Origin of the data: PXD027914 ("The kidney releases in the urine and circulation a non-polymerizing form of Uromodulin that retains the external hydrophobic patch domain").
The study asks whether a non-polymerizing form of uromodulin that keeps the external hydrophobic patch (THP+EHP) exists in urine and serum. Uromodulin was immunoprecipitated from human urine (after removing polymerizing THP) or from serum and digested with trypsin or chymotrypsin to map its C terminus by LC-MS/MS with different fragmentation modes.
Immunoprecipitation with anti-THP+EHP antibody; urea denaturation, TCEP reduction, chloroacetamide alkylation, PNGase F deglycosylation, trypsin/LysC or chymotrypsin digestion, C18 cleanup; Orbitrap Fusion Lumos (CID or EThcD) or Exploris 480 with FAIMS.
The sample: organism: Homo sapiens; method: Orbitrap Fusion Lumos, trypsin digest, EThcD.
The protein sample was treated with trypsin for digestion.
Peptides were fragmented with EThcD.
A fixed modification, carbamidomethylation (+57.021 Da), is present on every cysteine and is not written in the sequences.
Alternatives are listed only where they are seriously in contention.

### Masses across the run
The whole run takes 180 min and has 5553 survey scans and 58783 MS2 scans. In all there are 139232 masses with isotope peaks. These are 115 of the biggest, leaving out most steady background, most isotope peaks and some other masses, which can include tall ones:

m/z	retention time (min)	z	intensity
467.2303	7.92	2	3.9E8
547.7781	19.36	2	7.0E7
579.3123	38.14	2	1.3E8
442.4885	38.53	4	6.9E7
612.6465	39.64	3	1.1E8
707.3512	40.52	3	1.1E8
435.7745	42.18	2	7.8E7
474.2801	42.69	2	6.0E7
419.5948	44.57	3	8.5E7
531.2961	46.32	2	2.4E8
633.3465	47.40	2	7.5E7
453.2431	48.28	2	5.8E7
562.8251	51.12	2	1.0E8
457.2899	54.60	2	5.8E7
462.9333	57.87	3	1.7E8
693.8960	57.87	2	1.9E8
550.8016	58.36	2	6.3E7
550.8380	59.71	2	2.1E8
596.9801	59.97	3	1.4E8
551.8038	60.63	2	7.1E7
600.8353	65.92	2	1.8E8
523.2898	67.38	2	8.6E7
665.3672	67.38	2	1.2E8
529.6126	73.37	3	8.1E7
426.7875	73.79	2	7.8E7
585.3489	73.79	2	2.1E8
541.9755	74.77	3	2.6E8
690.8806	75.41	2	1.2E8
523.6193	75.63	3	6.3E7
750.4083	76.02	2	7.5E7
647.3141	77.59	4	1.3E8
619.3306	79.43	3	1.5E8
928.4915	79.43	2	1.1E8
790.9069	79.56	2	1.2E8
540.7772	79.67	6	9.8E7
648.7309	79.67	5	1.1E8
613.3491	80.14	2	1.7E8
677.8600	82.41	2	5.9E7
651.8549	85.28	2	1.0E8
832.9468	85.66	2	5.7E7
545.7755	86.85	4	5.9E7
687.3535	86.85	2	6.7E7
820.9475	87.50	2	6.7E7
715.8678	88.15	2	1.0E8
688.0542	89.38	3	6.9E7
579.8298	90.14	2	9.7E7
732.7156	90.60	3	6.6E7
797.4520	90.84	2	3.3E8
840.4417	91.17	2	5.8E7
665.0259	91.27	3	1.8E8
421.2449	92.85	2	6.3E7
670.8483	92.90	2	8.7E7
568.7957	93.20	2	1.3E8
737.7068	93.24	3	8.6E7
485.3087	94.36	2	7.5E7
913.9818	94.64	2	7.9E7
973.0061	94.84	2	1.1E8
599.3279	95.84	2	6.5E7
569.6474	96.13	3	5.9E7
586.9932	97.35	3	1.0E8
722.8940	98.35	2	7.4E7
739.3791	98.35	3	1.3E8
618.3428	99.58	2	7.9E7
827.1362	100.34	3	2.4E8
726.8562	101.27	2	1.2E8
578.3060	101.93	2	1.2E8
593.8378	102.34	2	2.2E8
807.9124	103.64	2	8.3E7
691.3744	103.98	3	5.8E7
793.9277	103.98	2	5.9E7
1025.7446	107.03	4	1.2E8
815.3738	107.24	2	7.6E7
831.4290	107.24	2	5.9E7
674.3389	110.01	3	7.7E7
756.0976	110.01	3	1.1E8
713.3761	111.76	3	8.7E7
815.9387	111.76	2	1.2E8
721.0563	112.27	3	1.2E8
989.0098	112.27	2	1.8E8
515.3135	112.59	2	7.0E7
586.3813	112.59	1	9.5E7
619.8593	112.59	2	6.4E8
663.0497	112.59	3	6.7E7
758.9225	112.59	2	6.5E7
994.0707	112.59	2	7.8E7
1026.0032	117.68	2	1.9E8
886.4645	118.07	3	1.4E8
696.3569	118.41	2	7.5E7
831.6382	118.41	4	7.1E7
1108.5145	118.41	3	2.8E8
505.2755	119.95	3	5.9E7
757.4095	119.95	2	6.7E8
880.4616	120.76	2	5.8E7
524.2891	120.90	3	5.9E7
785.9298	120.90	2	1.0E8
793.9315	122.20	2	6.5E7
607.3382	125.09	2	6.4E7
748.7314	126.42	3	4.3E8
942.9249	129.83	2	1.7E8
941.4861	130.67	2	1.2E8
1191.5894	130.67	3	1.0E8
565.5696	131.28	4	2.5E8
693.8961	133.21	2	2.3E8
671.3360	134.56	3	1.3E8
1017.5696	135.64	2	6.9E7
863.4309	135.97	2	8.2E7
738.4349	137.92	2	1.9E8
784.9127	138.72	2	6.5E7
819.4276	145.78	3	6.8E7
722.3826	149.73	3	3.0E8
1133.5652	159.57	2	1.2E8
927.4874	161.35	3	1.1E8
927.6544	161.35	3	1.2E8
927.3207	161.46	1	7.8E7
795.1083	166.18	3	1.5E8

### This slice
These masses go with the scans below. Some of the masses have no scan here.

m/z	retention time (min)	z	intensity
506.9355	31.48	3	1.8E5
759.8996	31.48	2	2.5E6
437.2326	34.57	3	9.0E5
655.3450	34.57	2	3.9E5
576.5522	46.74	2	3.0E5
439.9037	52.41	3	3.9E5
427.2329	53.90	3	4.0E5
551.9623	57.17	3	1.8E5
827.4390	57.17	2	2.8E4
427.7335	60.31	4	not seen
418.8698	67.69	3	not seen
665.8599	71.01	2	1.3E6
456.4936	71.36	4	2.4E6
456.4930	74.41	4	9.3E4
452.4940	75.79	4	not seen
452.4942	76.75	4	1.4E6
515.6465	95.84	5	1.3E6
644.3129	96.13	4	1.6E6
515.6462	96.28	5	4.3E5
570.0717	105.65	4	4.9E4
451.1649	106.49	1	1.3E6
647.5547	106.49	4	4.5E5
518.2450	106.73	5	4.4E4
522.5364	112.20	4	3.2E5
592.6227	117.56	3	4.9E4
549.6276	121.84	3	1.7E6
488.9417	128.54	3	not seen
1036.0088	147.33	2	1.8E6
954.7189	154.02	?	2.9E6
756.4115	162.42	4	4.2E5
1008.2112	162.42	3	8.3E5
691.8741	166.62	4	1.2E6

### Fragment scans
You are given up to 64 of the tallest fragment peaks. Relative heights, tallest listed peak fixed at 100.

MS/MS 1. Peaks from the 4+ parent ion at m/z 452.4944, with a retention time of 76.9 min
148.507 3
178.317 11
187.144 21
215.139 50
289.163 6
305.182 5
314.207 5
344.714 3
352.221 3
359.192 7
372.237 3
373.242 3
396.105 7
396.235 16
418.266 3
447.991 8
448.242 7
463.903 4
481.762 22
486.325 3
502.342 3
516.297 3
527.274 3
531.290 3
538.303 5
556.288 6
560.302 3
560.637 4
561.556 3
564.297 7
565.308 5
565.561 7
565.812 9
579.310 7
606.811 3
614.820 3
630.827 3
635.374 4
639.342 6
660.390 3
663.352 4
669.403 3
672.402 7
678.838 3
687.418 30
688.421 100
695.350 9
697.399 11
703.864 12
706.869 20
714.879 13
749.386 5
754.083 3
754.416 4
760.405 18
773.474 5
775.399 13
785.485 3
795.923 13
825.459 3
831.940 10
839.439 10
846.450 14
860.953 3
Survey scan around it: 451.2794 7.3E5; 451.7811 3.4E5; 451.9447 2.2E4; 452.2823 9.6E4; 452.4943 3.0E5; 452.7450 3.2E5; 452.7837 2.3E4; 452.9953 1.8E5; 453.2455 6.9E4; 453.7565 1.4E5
Annotated peaks: 305.182 y3 +ASK; 418.266 y4 +L; 749.386 y7 +AME; 564.297 y10++ +QHL; 614.820 y11++ +T; 714.879 y13++ +SL; 560.302 y15+++ +LH; 579.310 y16+++ +G; 289.163 z3 +ASK; 531.290 z5 +EL; 846.450 z8 +LAM; 556.288 z10++ +QH; 606.811 z11++ +T; 663.352 z12++ +L; 706.869 z13++ +S; 775.399 z14++ +H; 831.940 z15++ +L; 565.308 b11++; 630.827 b12++ +M; 695.350 b13++ +E; 463.903 b13+++; 396.235 c4; 697.399 c7 +SLT; 825.459 c8 +Q; 481.762 c9++ +H; 538.303 c10++ +L; 639.342 c12++ +AM; 703.864 c13++ +E; 760.405 c14++ +L; 795.923 c15++ +A; 839.439 c16++ +S; 447.991 precursor-H2O++++; 187.144 internal LT-CO; 215.139 internal LT; 448.242 precursor-H2O++++ isotope; 560.637 y15+++ isotope
Top hit: AGLHSLTQHLAMELASK (confidence 0.99)

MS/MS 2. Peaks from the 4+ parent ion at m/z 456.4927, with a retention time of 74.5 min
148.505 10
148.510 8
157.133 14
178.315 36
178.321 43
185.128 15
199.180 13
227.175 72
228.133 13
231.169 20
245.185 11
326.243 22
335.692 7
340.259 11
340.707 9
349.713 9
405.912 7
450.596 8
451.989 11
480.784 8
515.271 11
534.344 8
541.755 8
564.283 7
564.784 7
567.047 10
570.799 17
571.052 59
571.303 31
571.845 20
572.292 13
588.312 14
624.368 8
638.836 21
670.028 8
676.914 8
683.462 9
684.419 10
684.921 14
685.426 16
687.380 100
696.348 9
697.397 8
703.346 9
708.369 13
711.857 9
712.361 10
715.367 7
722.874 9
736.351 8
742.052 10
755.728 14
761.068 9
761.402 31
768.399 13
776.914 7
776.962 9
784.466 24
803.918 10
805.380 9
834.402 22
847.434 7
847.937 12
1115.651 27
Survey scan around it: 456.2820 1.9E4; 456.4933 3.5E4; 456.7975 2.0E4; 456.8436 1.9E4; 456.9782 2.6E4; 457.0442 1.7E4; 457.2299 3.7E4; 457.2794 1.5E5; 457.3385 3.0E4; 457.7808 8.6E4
Against scan 1, the neutral mass is about 15.99 Da heavier. The peaks in common include that scan's c7. Moved by the same mass, divided by the ion's charge: scan 1's b13++ to 703.346, c13++ to 711.857, c14++ to 768.399, c15++ to 803.918, c16++ to 847.434.
Annotated peaks: 572.292 y10++; 722.874 y13++ +SLT; 847.937 y15++ +LH; 564.283 z10++; 703.346 b13++; 697.397 c7; 711.857 c13++; 768.399 c14++ +L; 803.918 c15++ +A; 847.434 c16++ +S; 451.989 precursor-H2O++++; 564.784 z10++ isotope; 712.361 c13++ isotope
Top hit: AGLHSLTQHLAM[Oxidation]ELASK (confidence 0.90)

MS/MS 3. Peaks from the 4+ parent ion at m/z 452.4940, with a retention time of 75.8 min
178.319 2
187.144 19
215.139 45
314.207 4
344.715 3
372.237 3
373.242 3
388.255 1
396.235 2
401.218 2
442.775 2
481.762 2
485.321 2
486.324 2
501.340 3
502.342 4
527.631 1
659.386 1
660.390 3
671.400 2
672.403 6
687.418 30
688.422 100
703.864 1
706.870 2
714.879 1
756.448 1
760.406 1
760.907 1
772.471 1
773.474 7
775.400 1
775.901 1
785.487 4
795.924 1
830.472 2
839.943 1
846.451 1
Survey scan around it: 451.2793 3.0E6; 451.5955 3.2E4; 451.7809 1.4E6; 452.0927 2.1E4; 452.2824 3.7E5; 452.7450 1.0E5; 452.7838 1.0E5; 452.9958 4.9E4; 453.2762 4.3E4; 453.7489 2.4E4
Same precursor as scan 1. Shared peaks include scan 1's c9++, c13++, c14++, c15++, y13++, z8, z13++ and z14++.
Annotated peaks: 714.879 y13++; 839.943 y15++ +LH; 846.451 z8; 706.870 z13++; 775.400 z14++ +H; 396.235 c4; 481.762 c9++; 703.864 c13++; 760.406 c14++ +L; 795.924 c15++ +A; 760.907 c14++ isotope; 775.901 z14++ isotope
Top hit: AGLHSLTQHLAMELASK (confidence 0.90)

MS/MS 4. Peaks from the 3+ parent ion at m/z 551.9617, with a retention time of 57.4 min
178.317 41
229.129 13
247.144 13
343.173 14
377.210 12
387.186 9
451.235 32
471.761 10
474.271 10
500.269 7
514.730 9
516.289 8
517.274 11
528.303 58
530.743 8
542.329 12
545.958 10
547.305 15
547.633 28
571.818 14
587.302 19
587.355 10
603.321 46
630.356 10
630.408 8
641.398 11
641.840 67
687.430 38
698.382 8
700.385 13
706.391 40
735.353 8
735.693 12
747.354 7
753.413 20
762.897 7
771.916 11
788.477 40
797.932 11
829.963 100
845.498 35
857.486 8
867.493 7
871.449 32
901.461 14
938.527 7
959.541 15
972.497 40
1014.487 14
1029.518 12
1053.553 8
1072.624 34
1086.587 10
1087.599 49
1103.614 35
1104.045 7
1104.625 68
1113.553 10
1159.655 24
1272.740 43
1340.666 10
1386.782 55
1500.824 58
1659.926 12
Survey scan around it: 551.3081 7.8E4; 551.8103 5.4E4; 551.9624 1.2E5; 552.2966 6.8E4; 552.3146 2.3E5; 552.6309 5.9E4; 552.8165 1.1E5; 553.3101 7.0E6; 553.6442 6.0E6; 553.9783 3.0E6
Annotated peaks: 901.461 y9; 451.235 y9++; 1014.487 z10; 1113.553 z11 +V; 753.413 b7; 377.210 b7++; 542.329 c5; 641.398 c6 +V; 867.493 c8 +EP; 938.527 c9 +A; 1053.553 c10 +D; 1340.666 c13 +TAD; 762.897 c15++ +LA; 500.269 y5-NH3; 545.958 precursor-H2O+++
Top hit: KPAIDVEPADTADLAK (confidence 0.90)

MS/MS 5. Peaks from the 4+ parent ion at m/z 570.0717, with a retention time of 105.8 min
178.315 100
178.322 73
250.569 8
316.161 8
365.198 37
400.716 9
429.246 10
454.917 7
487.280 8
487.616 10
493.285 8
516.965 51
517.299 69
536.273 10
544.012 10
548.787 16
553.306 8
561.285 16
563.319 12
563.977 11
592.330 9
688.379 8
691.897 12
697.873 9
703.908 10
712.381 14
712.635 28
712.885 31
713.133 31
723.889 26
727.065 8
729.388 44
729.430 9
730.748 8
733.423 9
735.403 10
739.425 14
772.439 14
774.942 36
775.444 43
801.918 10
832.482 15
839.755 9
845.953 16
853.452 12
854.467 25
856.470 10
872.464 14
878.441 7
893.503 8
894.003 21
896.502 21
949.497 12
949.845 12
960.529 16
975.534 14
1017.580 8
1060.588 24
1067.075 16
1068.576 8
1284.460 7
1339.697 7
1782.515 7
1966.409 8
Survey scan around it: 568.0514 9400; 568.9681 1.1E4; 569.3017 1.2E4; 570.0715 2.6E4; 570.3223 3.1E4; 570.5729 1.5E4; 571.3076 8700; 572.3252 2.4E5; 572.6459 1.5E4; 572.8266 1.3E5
Annotated peaks: 729.388 y6; 365.198 y6++; 400.716 y7++ +A; 487.280 z4; 703.908 z13++; 772.439 z14++ +H; 893.503 z16++ +LE; 1067.075 z19++ +SPY; 739.425 b13++; 774.942 b14++ +A; 516.965 b14+++; 592.330 b16+++ +PE; 735.403 c6; 872.464 c7 +H; 896.502 c16++; 960.529 c17++ +Q; 1060.588 c19++ +LS; 517.299 b14+++ isotope; 775.444 b14++ isotope
Top hit: KSPYLEHLPVLSLAPEQLSR (confidence 0.90)

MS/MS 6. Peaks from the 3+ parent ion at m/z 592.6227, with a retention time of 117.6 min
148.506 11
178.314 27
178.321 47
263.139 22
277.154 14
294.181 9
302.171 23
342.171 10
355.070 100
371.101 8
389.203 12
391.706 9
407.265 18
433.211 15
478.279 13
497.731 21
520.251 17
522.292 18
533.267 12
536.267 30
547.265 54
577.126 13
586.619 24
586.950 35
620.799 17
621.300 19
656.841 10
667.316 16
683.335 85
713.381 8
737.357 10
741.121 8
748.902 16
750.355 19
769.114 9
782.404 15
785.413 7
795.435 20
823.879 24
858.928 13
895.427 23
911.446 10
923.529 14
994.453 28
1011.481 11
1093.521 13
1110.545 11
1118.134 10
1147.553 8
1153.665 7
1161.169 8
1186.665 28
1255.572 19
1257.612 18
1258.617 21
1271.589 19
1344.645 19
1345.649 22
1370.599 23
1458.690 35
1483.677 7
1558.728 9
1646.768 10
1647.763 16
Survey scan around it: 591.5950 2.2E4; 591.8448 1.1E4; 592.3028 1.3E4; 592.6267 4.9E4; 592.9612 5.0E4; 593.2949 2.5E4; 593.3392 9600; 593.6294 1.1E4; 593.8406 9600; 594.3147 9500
Annotated peaks: 536.267 y5; 683.335 y6 +F; 342.171 y6++; 782.404 y7 +V; 391.706 y7++; 911.446 y8 +E; 1271.589 y11 +TMQ; 750.355 y13++ +LD; 520.251 z5; 667.316 z6 +F; 895.427 z8 +EV; 1255.572 z11 +TMQ; 1370.599 z12 +D; 1483.677 z13 +L; 823.879 z14++ +Y; 277.154 b2 +LY; 737.357 b6; 994.453 b8 +QE; 1093.521 b9 +V; 294.181 c2 +LY; 407.265 c3 +L; 522.292 c4 +D; 1011.481 c8; 1110.545 c9 +V; 1257.612 c10 +F; 1344.645 c11 +S; 1458.690 c12 +N; 1646.768 c14 +TS; 1647.763 z14+H; 1558.728 c13-H; 586.619 precursor-H2O+++; 586.950 precursor-NH3+++; 1258.617 c10 isotope; 1345.649 c11 isotope
Top hit: LYLDTMQEVFSNTSK (confidence 0.99)

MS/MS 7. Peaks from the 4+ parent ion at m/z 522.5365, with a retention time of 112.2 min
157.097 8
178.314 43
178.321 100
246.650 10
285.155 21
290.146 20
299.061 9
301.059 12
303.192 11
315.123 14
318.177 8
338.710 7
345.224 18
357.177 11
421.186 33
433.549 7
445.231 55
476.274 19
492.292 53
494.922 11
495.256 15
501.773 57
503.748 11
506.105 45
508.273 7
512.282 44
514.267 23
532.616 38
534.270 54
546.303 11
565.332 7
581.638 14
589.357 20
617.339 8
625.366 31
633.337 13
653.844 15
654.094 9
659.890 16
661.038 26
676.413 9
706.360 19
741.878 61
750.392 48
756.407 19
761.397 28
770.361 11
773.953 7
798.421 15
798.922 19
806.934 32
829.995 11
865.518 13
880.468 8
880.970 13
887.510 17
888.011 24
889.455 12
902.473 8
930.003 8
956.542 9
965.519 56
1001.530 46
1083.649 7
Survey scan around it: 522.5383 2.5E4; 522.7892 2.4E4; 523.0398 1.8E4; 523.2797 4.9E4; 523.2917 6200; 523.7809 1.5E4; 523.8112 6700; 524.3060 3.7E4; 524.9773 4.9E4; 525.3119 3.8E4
Annotated peaks: 345.224 y3 +VAR; 492.292 y4 +F; 246.650 y4++; 303.192 y5++ +L; 676.413 y6 +A; 338.710 y6++; 476.274 z4; 589.357 z5 +L; 659.890 z12++; 829.995 z15++ +IIN; 887.510 z16++ +D; 433.549 b11+++; 706.360 b12++ +I; 741.878 b13++ +A; 494.922 b13+++; 798.421 b14++ +L; 532.616 b14+++; 581.638 b15+++ +F; 315.123 c2 +CH; 770.361 c6; 750.392 c13++; 806.934 c14++ +L; 880.468 c15++ +F; 930.003 c16++ +V; 965.519 c17++ +A; 1083.649 y10-NH3; 495.256 b13+++ isotope; 798.922 b14++ isotope; 880.970 c15++ isotope; 888.011 z16++ isotope
Top hit: CHDIINHPTLPIALFVAR (confidence 0.99)

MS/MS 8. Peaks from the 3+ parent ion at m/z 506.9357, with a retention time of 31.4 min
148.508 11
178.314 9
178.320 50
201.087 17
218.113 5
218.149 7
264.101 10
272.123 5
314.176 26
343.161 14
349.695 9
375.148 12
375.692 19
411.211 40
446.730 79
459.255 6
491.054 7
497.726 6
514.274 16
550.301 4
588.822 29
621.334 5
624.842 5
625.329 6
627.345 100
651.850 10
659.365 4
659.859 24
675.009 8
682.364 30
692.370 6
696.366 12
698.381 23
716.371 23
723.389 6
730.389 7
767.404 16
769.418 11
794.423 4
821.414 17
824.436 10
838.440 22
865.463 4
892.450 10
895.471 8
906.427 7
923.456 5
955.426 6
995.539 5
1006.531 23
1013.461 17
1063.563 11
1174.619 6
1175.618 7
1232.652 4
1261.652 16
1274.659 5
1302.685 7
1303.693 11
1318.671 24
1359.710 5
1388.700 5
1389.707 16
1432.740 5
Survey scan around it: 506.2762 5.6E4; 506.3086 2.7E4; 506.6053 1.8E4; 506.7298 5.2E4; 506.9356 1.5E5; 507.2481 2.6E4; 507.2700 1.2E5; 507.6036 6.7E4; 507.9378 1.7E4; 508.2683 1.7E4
Annotated peaks: 218.149 y2 +AK; 459.255 y5 +PSG; 627.345 y7 +PA; 314.176 y7++; 698.381 y8 +A; 349.695 y8++; 769.418 y9 +A; 588.822 y14++; 659.859 y16++ +AA; 514.274 z6; 682.364 z8 +AP; 824.436 z10 +AA; 895.471 z11 +A; 1063.563 z13 +AP; 1302.685 z16 +AAP; 651.850 z16++; 716.371 z17++ +E; 201.087 b2 +AE; 272.123 b3 +A; 343.161 b4 +A; 821.414 b10; 892.450 b11 +A; 218.113 c2 +AE; 625.329 c7; 696.366 c8 +A; 767.404 c9 +A; 838.440 c10 +A; 1006.531 c12 +AP; 1174.619 c14 +AP; 1261.652 c15 +S; 1318.671 c16 +G; 1389.707 c17 +A; 1303.693 z16+H; 1432.740 z17+H; 1388.700 c17-H; 1175.618 c14 isotope
Top hit: AEAAPAPAAAAPAPSGAK (confidence 0.99)

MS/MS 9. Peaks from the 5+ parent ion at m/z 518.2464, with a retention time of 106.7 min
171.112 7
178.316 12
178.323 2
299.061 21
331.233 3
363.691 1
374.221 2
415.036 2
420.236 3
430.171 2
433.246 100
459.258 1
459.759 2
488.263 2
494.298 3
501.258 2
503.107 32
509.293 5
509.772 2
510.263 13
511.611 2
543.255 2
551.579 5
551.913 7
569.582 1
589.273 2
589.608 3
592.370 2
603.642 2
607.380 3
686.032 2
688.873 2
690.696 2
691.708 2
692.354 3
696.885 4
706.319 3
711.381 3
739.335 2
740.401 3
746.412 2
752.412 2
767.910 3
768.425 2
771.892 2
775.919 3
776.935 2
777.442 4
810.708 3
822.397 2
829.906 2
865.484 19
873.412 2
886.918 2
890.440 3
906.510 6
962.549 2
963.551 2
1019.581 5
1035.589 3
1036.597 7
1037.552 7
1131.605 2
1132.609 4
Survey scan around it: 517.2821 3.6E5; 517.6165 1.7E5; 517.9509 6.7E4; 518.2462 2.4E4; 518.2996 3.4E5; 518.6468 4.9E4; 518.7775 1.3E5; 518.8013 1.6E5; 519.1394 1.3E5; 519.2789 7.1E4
Annotated peaks: 551.579 y13+++; 589.273 y14+++ +L; 706.319 y17+++ +FGF; 822.397 b7; 374.221 c3 +KPM; 488.263 c4 +N; 692.354 c6 +FG; 771.892 c13++; 886.918 c15++ +DD; 810.708 c20+++; 551.913 y13+++ isotope; 589.608 y14+++ isotope
Top hit: KPMNFGFLDFTNLDDRGHFCR (confidence 0.90)

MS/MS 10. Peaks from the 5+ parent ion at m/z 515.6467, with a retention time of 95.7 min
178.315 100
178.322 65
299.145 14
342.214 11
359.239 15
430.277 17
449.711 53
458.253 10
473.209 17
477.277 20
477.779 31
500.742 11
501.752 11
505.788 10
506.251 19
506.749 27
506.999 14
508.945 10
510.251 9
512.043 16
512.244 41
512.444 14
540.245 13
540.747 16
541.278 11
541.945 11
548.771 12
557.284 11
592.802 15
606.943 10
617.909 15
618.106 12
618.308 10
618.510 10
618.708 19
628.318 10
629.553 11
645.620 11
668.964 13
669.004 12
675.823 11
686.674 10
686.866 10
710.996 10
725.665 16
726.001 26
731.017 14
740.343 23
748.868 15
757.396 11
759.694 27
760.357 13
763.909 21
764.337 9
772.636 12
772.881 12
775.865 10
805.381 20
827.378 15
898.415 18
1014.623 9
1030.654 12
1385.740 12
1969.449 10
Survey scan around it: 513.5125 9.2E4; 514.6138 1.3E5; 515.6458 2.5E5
Annotated peaks: 458.253 z4; 757.396 z7 +DAI; 548.771 z10++ +AMH; 748.868 z14++; 759.694 z22+++; 805.381 z23+++ +H; 299.145 c3 +SGH; 473.209 c5 +SS; 540.245 c11++; 675.823 c14++ +SAL; 740.343 c15++ +E; 775.865 c16++ +A; 606.943 c18+++ +MH; 668.964 c20+++ +DA; 725.665 c22+++ +IG; 512.043 precursor-H2O^5; 512.244 precursor-NH3^5; 512.444 precursor-NH3^5 isotope; 540.747 c11++ isotope; 726.001 c22+++ isotope
Top hit: SGHSSDPSLGHSALEAMHDAIGELR (confidence 0.90)

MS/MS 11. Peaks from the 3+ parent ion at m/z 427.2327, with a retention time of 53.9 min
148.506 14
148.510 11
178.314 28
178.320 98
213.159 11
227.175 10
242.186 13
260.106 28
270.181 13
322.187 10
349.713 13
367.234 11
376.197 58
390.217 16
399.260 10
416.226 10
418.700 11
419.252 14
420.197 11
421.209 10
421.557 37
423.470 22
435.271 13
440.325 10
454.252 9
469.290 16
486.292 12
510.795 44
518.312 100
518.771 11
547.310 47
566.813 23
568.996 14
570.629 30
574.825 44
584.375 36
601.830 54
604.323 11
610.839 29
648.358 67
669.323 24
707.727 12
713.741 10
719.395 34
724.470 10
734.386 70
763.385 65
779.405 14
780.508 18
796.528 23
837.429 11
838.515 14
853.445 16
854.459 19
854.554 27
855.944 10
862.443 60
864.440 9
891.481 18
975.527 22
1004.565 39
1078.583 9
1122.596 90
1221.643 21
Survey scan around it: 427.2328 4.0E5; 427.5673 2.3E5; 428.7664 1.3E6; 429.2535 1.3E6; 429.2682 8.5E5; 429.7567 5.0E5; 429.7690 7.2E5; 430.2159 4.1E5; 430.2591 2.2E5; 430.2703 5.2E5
Annotated peaks: 322.187 y2 +FR; 435.271 y3 +L; 779.405 y6 +DTQ; 454.252 y7++ +K; 510.795 y8++ +L; 574.825 y9++ +Q; 419.252 z3 +LFR; 547.310 z4 +Q; 648.358 z5 +T; 763.385 z6 +D; 891.481 z7 +K; 1004.565 z8 +L; 566.813 z9++ +Q; 260.106 b2 +MQ; 390.217 c3 +MQL; 518.312 c4 +K; 734.386 c6 +DT; 862.443 c7 +Q; 975.527 c8 +L; 1122.596 c9 +F; 421.557 precursor-NH3+++; 242.186 internal LK
Top hit: MQLKDTQLFR (confidence 0.99)

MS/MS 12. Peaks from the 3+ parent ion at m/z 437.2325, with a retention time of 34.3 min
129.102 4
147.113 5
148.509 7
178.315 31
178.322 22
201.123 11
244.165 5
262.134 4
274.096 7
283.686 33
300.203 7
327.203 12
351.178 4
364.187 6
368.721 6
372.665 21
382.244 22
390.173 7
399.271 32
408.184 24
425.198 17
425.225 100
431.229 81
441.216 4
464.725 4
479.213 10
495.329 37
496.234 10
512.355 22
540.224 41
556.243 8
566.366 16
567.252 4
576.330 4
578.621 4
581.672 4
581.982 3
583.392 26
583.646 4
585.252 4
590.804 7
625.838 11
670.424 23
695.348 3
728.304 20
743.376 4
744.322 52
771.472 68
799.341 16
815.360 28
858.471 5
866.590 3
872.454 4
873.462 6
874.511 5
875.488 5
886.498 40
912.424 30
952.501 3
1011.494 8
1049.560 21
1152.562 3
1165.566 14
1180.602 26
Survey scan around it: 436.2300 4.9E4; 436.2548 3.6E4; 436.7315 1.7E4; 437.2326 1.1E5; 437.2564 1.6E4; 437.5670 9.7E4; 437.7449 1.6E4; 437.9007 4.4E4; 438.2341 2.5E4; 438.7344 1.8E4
Annotated peaks: 147.113 y1 +K; 441.216 y3 +YM; 556.243 y4 +D; 744.322 y6 +ST; 372.665 y6++; 815.360 y7 +A; 408.184 y7++; 464.725 y8++ +I; 262.134 z2 +MK; 425.198 z3 +Y; 540.224 z4 +D; 728.304 z6 +ST; 799.341 z7 +A; 912.424 z8 +I; 1011.494 z9 +V; 1165.566 z11 +GP; 382.244 b4; 495.329 b5 +I; 566.366 b6 +A; 283.686 b6++; 327.203 b7++ +S; 300.203 c3 +KGP; 399.271 c4 +V; 512.355 c5 +I; 583.392 c6 +A; 670.424 c7 +S; 771.472 c8 +T; 886.498 c9 +D; 1049.560 c10 +Y; 1180.602 c11 +M; 590.804 c11++; 129.102 y1-H2O; 368.721 b8-H2O++; 431.229 precursor-H2O+++
Top hit: KGPVIASTDYMK (confidence 0.99)

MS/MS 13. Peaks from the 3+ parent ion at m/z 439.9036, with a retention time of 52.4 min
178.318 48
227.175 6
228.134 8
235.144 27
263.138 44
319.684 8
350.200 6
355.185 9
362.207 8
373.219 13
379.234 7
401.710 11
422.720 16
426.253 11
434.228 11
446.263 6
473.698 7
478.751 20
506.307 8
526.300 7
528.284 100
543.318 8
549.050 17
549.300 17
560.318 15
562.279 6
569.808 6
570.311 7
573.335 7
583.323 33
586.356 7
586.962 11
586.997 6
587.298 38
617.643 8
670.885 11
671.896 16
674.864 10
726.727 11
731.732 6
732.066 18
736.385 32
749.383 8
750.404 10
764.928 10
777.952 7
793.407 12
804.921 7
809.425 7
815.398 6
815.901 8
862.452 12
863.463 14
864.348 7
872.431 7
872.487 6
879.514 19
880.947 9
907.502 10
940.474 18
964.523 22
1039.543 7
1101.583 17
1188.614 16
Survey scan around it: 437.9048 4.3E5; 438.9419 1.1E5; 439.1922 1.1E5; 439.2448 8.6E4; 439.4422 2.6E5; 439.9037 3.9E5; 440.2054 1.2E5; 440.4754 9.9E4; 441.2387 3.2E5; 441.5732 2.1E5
Annotated peaks: 319.684 y6++; 809.425 y8 +GN; 478.751 y9++ +F; 528.284 y10++ +V; 355.185 z3 +HSK; 736.385 z7; 793.407 z8 +G; 940.474 z9 +F; 1039.543 z10 +V; 569.808 z11++ +V; 263.138 b2 +YV; 362.207 b3 +V; 379.234 c3 +YVV; 526.300 c4 +F; 583.323 c5 +G; 907.502 c8 +NPI; 964.523 c9 +G; 1101.583 c10 +H; 1188.614 c11 +S; 235.144 a2; 434.228 precursor-NH3+++; 570.311 z11++ isotope
Top hit: YVVFGNPIGHSK (confidence 0.99)

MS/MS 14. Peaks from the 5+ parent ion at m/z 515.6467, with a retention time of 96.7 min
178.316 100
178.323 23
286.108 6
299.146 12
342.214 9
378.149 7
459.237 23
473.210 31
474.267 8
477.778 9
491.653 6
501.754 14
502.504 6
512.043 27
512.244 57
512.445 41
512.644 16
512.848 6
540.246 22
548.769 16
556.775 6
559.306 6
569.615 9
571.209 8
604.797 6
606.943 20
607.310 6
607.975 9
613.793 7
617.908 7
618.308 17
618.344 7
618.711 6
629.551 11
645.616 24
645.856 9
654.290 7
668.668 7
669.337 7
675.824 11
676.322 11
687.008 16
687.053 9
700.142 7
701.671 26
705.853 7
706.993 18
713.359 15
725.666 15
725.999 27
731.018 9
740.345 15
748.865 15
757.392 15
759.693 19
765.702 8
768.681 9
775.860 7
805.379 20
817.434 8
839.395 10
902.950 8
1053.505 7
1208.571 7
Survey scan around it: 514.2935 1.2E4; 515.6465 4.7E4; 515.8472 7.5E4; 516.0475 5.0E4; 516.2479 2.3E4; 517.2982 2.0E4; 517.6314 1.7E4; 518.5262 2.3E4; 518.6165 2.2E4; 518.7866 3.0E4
The same precursor as scan 10. The peaks in common include that scan's c16++, c18+++, c22+++, z7, z10++, z14++, z22+++ and z23+++.
Annotated peaks: 474.267 y4; 556.775 y10++; 713.359 y13++ +ALE; 569.615 y16+++ +GHS; 607.310 y17+++ +L; 668.668 y19+++ +PS; 757.392 z7; 548.769 z10++ +AMH; 748.865 z14++; 701.671 z20+++; 759.693 z22+++ +SS; 805.379 z23+++ +H; 571.209 b6; 286.108 b6++; 378.149 b8++ +PS; 299.146 c3 +SGH; 473.210 c5 +SS; 540.246 c11++; 675.824 c14++ +SAL; 740.345 c15++ +E; 775.860 c16++ +A; 606.943 c18+++ +MH; 725.666 c22+++; 768.681 c23+++ +E; 512.043 precursor-H2O^5; 512.244 precursor-NH3^5; 512.445 precursor-NH3^5 isotope; 512.644 precursor-NH3^5 2nd isotope; 512.848 precursor-NH3^5 3rd isotope; 676.322 c14++ isotope; 725.999 c22+++ isotope
Top hit: SGHSSDPSLGHSALEAMHDAIGELR (confidence 0.99)

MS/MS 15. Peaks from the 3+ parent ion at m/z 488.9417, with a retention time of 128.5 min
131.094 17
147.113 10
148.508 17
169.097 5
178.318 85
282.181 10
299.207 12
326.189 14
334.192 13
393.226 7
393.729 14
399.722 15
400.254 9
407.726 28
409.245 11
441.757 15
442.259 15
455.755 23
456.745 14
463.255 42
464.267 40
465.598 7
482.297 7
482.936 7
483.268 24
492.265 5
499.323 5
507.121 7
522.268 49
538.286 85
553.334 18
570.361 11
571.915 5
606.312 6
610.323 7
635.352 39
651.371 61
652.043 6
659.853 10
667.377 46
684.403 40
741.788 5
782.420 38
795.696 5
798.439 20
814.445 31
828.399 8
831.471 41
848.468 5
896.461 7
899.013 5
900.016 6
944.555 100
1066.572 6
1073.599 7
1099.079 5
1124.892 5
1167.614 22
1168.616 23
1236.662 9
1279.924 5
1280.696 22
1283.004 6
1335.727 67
Annotated peaks: 147.113 y1 +K; 409.245 y3 +YV; 538.286 y4 +E; 651.371 y5 +I; 326.189 y5++; 798.439 y6 +F; 399.722 y6++; 456.745 y7++ +N; 492.265 y8++ +A; 131.094 z1 +K; 393.226 z3 +YV; 522.268 z4 +E; 635.352 z5 +I; 782.420 z6 +F; 896.461 z7 +N; 1066.572 z9 +VA; 1167.614 z10 +T; 1280.696 z11 +I; 169.097 b2 +AP; 282.181 b3 +I; 482.297 b5 +TV; 553.334 b6 +A; 667.377 b7 +N; 814.445 b8 +F; 299.207 c3 +API; 400.254 c4 +T; 499.323 c5 +V; 570.361 c6 +A; 684.403 c7 +N; 831.471 c8 +F; 944.555 c9 +I; 1073.599 c10 +E; 1236.662 c11 +Y; 1335.727 c12 +V; 1168.616 z10+H; 482.936 precursor-H2O+++; 483.268 precursor-NH3+++
Top hit: APITVANFIEYVK (confidence 0.75) or APLTVANFIEYVK (confidence 0.25)
Leucine and isoleucine cannot be told apart here.

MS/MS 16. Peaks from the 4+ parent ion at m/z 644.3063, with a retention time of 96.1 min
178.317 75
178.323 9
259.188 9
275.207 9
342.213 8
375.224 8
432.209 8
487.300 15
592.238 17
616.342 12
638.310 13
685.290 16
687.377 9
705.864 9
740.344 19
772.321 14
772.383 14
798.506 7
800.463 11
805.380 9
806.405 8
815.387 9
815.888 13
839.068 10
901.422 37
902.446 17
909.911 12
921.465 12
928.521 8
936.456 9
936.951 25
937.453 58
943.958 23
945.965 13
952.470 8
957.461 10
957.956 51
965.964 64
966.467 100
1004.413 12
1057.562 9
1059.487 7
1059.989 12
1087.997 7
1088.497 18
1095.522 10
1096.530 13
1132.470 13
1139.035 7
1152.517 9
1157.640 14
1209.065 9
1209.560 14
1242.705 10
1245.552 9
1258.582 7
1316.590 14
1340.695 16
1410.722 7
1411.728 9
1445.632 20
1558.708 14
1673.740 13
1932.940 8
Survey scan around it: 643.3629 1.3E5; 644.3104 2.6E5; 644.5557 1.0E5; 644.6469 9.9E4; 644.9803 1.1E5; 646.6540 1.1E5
Annotated peaks: 1096.530 z10; 902.446 z17++; 945.965 z18++ +S; 1095.522 z21++ +SDP; 1139.035 z22++ +S; 805.380 z23+++ +H; 685.290 c7; 772.321 c8 +S; 740.344 c15++; 909.911 c18++ +AMH; 1059.487 c21++ +DAI; 1087.997 c22++ +G; 1152.517 c23++ +E; 1209.065 c24++ +L; 1059.989 c21++ isotope; 1209.560 c24++ isotope
Top hit: SGHSSDPSLGHSALEAMHDAIGELR (confidence 0.90)

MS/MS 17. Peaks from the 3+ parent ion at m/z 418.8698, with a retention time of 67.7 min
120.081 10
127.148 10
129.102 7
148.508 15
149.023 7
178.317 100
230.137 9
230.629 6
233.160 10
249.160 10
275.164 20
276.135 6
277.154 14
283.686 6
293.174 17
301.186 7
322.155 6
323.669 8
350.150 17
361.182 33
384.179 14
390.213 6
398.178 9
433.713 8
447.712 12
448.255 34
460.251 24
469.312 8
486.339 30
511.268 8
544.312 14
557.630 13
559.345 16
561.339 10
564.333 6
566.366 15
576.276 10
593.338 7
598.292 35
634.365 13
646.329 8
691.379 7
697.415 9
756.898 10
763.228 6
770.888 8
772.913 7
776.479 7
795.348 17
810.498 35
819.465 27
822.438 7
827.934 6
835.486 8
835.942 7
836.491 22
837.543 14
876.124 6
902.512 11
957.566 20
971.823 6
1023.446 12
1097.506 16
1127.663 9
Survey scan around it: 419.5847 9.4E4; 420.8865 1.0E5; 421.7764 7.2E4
Annotated peaks: 361.182 y3 +DAR; 460.251 y4 +V; 230.629 y4++; 646.329 y5 +W; 323.669 y5++; 230.137 z2 +AR; 1023.446 z8; 576.276 z9++ +K; 795.348 b6; 398.178 b6++; 447.712 b7++ +V; 233.160 c2 +SK; 511.268 c4 +FM; 1097.506 c9; 120.081 immonium F
Top hit: SKFMDWVDAR (confidence 0.99)

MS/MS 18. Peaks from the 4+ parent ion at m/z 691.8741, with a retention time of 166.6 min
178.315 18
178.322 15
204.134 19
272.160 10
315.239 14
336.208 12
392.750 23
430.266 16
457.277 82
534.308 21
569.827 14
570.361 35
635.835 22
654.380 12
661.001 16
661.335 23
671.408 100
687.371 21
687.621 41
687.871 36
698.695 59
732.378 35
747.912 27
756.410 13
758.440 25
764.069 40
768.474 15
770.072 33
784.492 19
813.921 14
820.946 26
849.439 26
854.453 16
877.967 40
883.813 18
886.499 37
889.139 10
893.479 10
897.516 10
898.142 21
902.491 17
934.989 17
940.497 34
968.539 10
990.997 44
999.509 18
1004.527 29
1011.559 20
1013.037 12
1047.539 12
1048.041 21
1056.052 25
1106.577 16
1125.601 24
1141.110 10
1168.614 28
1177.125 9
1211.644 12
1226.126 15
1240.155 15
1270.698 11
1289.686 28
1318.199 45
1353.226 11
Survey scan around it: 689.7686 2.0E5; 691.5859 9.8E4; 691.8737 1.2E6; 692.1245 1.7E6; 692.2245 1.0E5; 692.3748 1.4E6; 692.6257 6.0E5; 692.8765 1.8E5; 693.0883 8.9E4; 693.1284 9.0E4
Annotated peaks: 204.134 y2 +GK; 457.277 y5 +PGV; 570.361 y6 +L; 671.408 y7 +T; 336.208 y7++; 784.492 y8 +I; 392.750 y8++; 635.835 y13++; 756.410 y15++ +QL; 813.921 y16++ +D; 849.439 y17++ +A; 1056.052 y21++; 768.474 z8; 897.516 z9 +E; 1011.559 z11 +GG; 1125.601 z12 +N; 940.497 z19++; 1004.527 z20++ +Q; 1048.041 z21++ +S; 1168.614 z23++ +QL; 1226.126 z24++ +D; 654.380 b6; 968.539 b9 +SQV; 315.239 c3 +ALL; 430.266 c4 +D; 758.440 c7 +QLS; 886.499 c8 +Q; 1270.698 c12; 1047.539 y21-NH3++; 687.371 precursor-H2O++++; 687.621 precursor-NH3++++; 687.871 precursor-NH3++++ isotope
Top hit: ALLDQLSQVVADQLENGGEITLPGVGK (confidence 0.99)

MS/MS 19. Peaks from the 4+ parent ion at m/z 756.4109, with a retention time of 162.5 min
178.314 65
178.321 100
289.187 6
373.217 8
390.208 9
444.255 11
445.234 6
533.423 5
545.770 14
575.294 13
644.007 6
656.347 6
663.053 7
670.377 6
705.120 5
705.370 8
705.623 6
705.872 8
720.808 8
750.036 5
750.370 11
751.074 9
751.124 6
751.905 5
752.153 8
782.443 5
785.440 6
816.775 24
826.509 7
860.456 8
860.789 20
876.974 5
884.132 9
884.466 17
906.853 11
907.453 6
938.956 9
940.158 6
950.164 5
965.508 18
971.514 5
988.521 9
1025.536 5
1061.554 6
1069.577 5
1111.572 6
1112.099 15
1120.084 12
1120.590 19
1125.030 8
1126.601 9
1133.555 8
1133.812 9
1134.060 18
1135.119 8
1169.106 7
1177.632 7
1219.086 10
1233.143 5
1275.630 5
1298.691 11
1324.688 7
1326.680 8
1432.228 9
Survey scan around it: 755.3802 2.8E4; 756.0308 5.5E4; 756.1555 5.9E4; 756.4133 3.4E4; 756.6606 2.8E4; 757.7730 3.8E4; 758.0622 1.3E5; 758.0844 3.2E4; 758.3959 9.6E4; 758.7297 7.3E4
Annotated peaks: 373.217 y3 +PTR; 444.255 y4 +A; 575.294 y5 +M; 785.440 z7; 876.974 z16++; 1169.106 z21++; 1233.143 z23++ +GA; 884.466 z25+++ +VS; 670.377 b7; 1111.572 b21++; 1120.084 c21++; 1298.691 c24++ +LLM; 751.905 precursor-H2O++++; 752.153 precursor-NH3++++; 1120.590 c21++ isotope
Top hit: IIEVSGADIENIQLDGKPLTDLLMAPTR (confidence 0.90)

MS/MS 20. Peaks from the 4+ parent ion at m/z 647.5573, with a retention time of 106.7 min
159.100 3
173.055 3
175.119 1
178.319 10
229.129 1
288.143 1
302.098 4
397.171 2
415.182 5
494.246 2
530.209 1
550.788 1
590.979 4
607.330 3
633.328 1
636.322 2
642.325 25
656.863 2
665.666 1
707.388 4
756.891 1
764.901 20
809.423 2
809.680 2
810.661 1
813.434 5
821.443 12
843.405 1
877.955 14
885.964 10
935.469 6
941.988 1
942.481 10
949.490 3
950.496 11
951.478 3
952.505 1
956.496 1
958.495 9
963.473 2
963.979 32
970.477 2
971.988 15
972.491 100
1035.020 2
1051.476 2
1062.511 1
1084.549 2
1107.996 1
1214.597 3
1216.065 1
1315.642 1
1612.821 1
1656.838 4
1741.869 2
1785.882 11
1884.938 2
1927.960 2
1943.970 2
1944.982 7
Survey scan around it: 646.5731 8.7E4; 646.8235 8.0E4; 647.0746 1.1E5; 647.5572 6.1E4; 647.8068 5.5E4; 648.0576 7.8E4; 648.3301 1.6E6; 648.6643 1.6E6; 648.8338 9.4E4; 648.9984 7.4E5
Annotated peaks: 175.119 y1 +R; 159.100 z1 +R; 1107.996 z18++; 952.505 c8; 1214.597 c10 +DF; 1315.642 c11 +T
Top hit: KPMNFGFLDFTNLDDRGHFCR (confidence 0.90)

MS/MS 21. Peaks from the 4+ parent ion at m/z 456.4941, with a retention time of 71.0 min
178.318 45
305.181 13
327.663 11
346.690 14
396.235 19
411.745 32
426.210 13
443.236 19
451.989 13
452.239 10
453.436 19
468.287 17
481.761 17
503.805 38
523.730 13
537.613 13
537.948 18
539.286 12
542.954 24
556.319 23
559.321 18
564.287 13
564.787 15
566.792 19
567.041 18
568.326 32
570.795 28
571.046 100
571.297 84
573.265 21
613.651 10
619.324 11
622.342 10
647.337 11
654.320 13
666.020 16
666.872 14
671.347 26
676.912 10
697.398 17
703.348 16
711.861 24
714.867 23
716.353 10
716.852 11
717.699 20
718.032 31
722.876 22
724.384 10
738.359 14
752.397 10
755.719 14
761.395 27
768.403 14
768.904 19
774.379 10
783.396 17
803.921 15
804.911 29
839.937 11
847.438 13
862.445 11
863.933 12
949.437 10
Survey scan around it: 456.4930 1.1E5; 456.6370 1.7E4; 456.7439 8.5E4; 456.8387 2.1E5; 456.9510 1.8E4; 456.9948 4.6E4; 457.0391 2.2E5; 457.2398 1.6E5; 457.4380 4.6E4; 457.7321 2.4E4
The same precursor as scan 2, but 3 min earlier. Recurring here: scan 2's b13++, c7, c13++, c14++, c15++, c16++, y13++ and z10++.
Annotated peaks: 305.181 y3 +ASK; 722.876 y13++; 862.445 z8; 564.287 z10++ +QH; 671.347 z12++ +LT; 714.867 z13++ +S; 783.396 z14++ +H; 839.937 z15++ +L; 703.348 b13++; 396.235 c4; 697.398 c7 +SLT; 481.761 c9++ +QH; 647.337 c12++ +LAM[Oxidation]; 711.861 c13++ +E; 768.403 c14++ +L; 803.921 c15++ +A; 847.438 c16++ +S; 451.989 precursor-H2O++++; 452.239 precursor-NH3++++; 564.787 z10++ isotope; 768.904 c14++ isotope
Top hit: AGLHSLTQHLAM[Oxidation]ELASK (confidence 0.99)

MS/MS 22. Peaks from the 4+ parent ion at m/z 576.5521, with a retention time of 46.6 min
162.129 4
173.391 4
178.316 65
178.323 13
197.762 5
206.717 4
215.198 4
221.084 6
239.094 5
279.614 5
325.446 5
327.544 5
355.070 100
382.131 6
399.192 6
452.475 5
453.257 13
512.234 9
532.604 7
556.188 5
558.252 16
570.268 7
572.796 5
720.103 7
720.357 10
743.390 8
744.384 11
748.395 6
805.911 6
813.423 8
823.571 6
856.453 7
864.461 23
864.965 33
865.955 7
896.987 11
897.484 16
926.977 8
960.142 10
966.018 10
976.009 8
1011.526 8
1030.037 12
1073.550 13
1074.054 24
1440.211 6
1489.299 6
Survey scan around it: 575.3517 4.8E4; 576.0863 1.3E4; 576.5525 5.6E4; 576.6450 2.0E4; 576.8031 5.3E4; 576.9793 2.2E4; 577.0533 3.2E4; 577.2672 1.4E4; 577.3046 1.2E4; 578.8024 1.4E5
Annotated peaks: 813.423 y15++; 512.234 z4; 399.192 z6++ +ER; 976.009 z18++; 1011.526 z19++ +A; 453.257 c4; 896.987 c17++; 1030.037 c19++ +HE; 1073.550 c20++ +S; 897.484 c17++ isotope; 1074.054 c20++ isotope
Top hit: HQAVLESGGLQVIASERHESR (confidence 0.90)

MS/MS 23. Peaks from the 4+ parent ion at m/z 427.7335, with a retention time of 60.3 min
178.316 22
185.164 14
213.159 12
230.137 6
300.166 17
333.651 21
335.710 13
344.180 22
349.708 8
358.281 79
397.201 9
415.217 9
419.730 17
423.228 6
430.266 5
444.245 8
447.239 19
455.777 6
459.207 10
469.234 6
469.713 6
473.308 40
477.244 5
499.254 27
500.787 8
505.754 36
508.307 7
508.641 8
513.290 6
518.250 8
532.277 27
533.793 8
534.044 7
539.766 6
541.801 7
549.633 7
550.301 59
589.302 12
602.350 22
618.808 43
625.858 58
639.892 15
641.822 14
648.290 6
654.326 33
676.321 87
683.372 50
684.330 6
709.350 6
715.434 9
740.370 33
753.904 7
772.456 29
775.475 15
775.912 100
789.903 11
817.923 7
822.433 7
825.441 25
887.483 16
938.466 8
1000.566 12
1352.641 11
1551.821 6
Annotated peaks: 419.730 y7++; 477.244 y8++ +D; 505.754 y9++ +G; 684.330 y12++ +DEI; 499.254 y13+++ +K; 532.277 y14+++ +V; 230.137 z2 +AR; 344.180 z3 +N; 459.207 z4 +D; 709.350 z6 +LH; 822.433 z7 +I; 469.234 z8++ +D; 618.808 z11++ +EIG; 676.321 z12++ +D; 740.370 z13++ +K; 789.903 z14++ +V; 213.159 b2 +IV; 349.708 b6++; 358.281 c3 +IVK; 473.308 c4 +D; 602.350 c5 +E; 715.434 c6 +I; 772.456 c7 +G; 887.483 c8 +D; 444.245 c8++; 1000.566 c9 +I; 500.787 c9++; 625.858 c11++ +LH; 683.372 c12++ +D; 775.912 c14++ +NA; 938.466 z8+H; 1352.641 z12+H; 185.164 a2; 423.228 precursor-H2O++++
Top hit: IVKDEIGDILHDNAR (confidence 0.99)

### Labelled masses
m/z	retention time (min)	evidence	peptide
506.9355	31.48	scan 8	AEAAPAPAAAAPAPSGAK
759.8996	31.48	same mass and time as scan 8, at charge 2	AEAAPAPAAAAPAPSGAK
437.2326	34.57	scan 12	KGPVIASTDYMK
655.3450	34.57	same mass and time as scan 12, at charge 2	KGPVIASTDYMK
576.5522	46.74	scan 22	HQAVLESGGLQVIASERHESR
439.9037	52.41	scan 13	YVVFGNPIGHSK
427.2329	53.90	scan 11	MQLKDTQLFR
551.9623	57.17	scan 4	KPAIDVEPADTADLAK
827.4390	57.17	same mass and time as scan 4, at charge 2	KPAIDVEPADTADLAK
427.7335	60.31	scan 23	IVKDEIGDILHDNAR
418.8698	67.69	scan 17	SKFMDWVDAR
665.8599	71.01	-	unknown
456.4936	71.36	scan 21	AGLHSLTQHLAM[Oxidation]ELASK
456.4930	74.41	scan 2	AGLHSLTQHLAM[Oxidation]ELASK
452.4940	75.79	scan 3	AGLHSLTQHLAMELASK
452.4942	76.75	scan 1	AGLHSLTQHLAMELASK
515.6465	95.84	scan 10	SGHSSDPSLGHSALEAMHDAIGELR
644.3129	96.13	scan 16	SGHSSDPSLGHSALEAMHDAIGELR
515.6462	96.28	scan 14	SGHSSDPSLGHSALEAMHDAIGELR
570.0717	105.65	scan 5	KSPYLEHLPVLSLAPEQLSR
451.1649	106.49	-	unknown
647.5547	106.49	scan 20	KPMNFGFLDFTNLDDRGHFCR
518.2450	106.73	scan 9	KPMNFGFLDFTNLDDRGHFCR
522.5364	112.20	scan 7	CHDIINHPTLPIALFVAR
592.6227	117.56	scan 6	LYLDTMQEVFSNTSK
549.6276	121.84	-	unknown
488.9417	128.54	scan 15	APITVANFIEYVK (I or L uncertain)
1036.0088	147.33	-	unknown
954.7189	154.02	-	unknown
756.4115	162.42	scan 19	IIEVSGADIENIQLDGKPLTDLLMAPTR
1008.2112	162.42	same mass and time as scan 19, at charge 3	IIEVSGADIENIQLDGKPLTDLLMAPTR
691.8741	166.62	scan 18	ALLDQLSQVVADQLENGGEITLPGVGK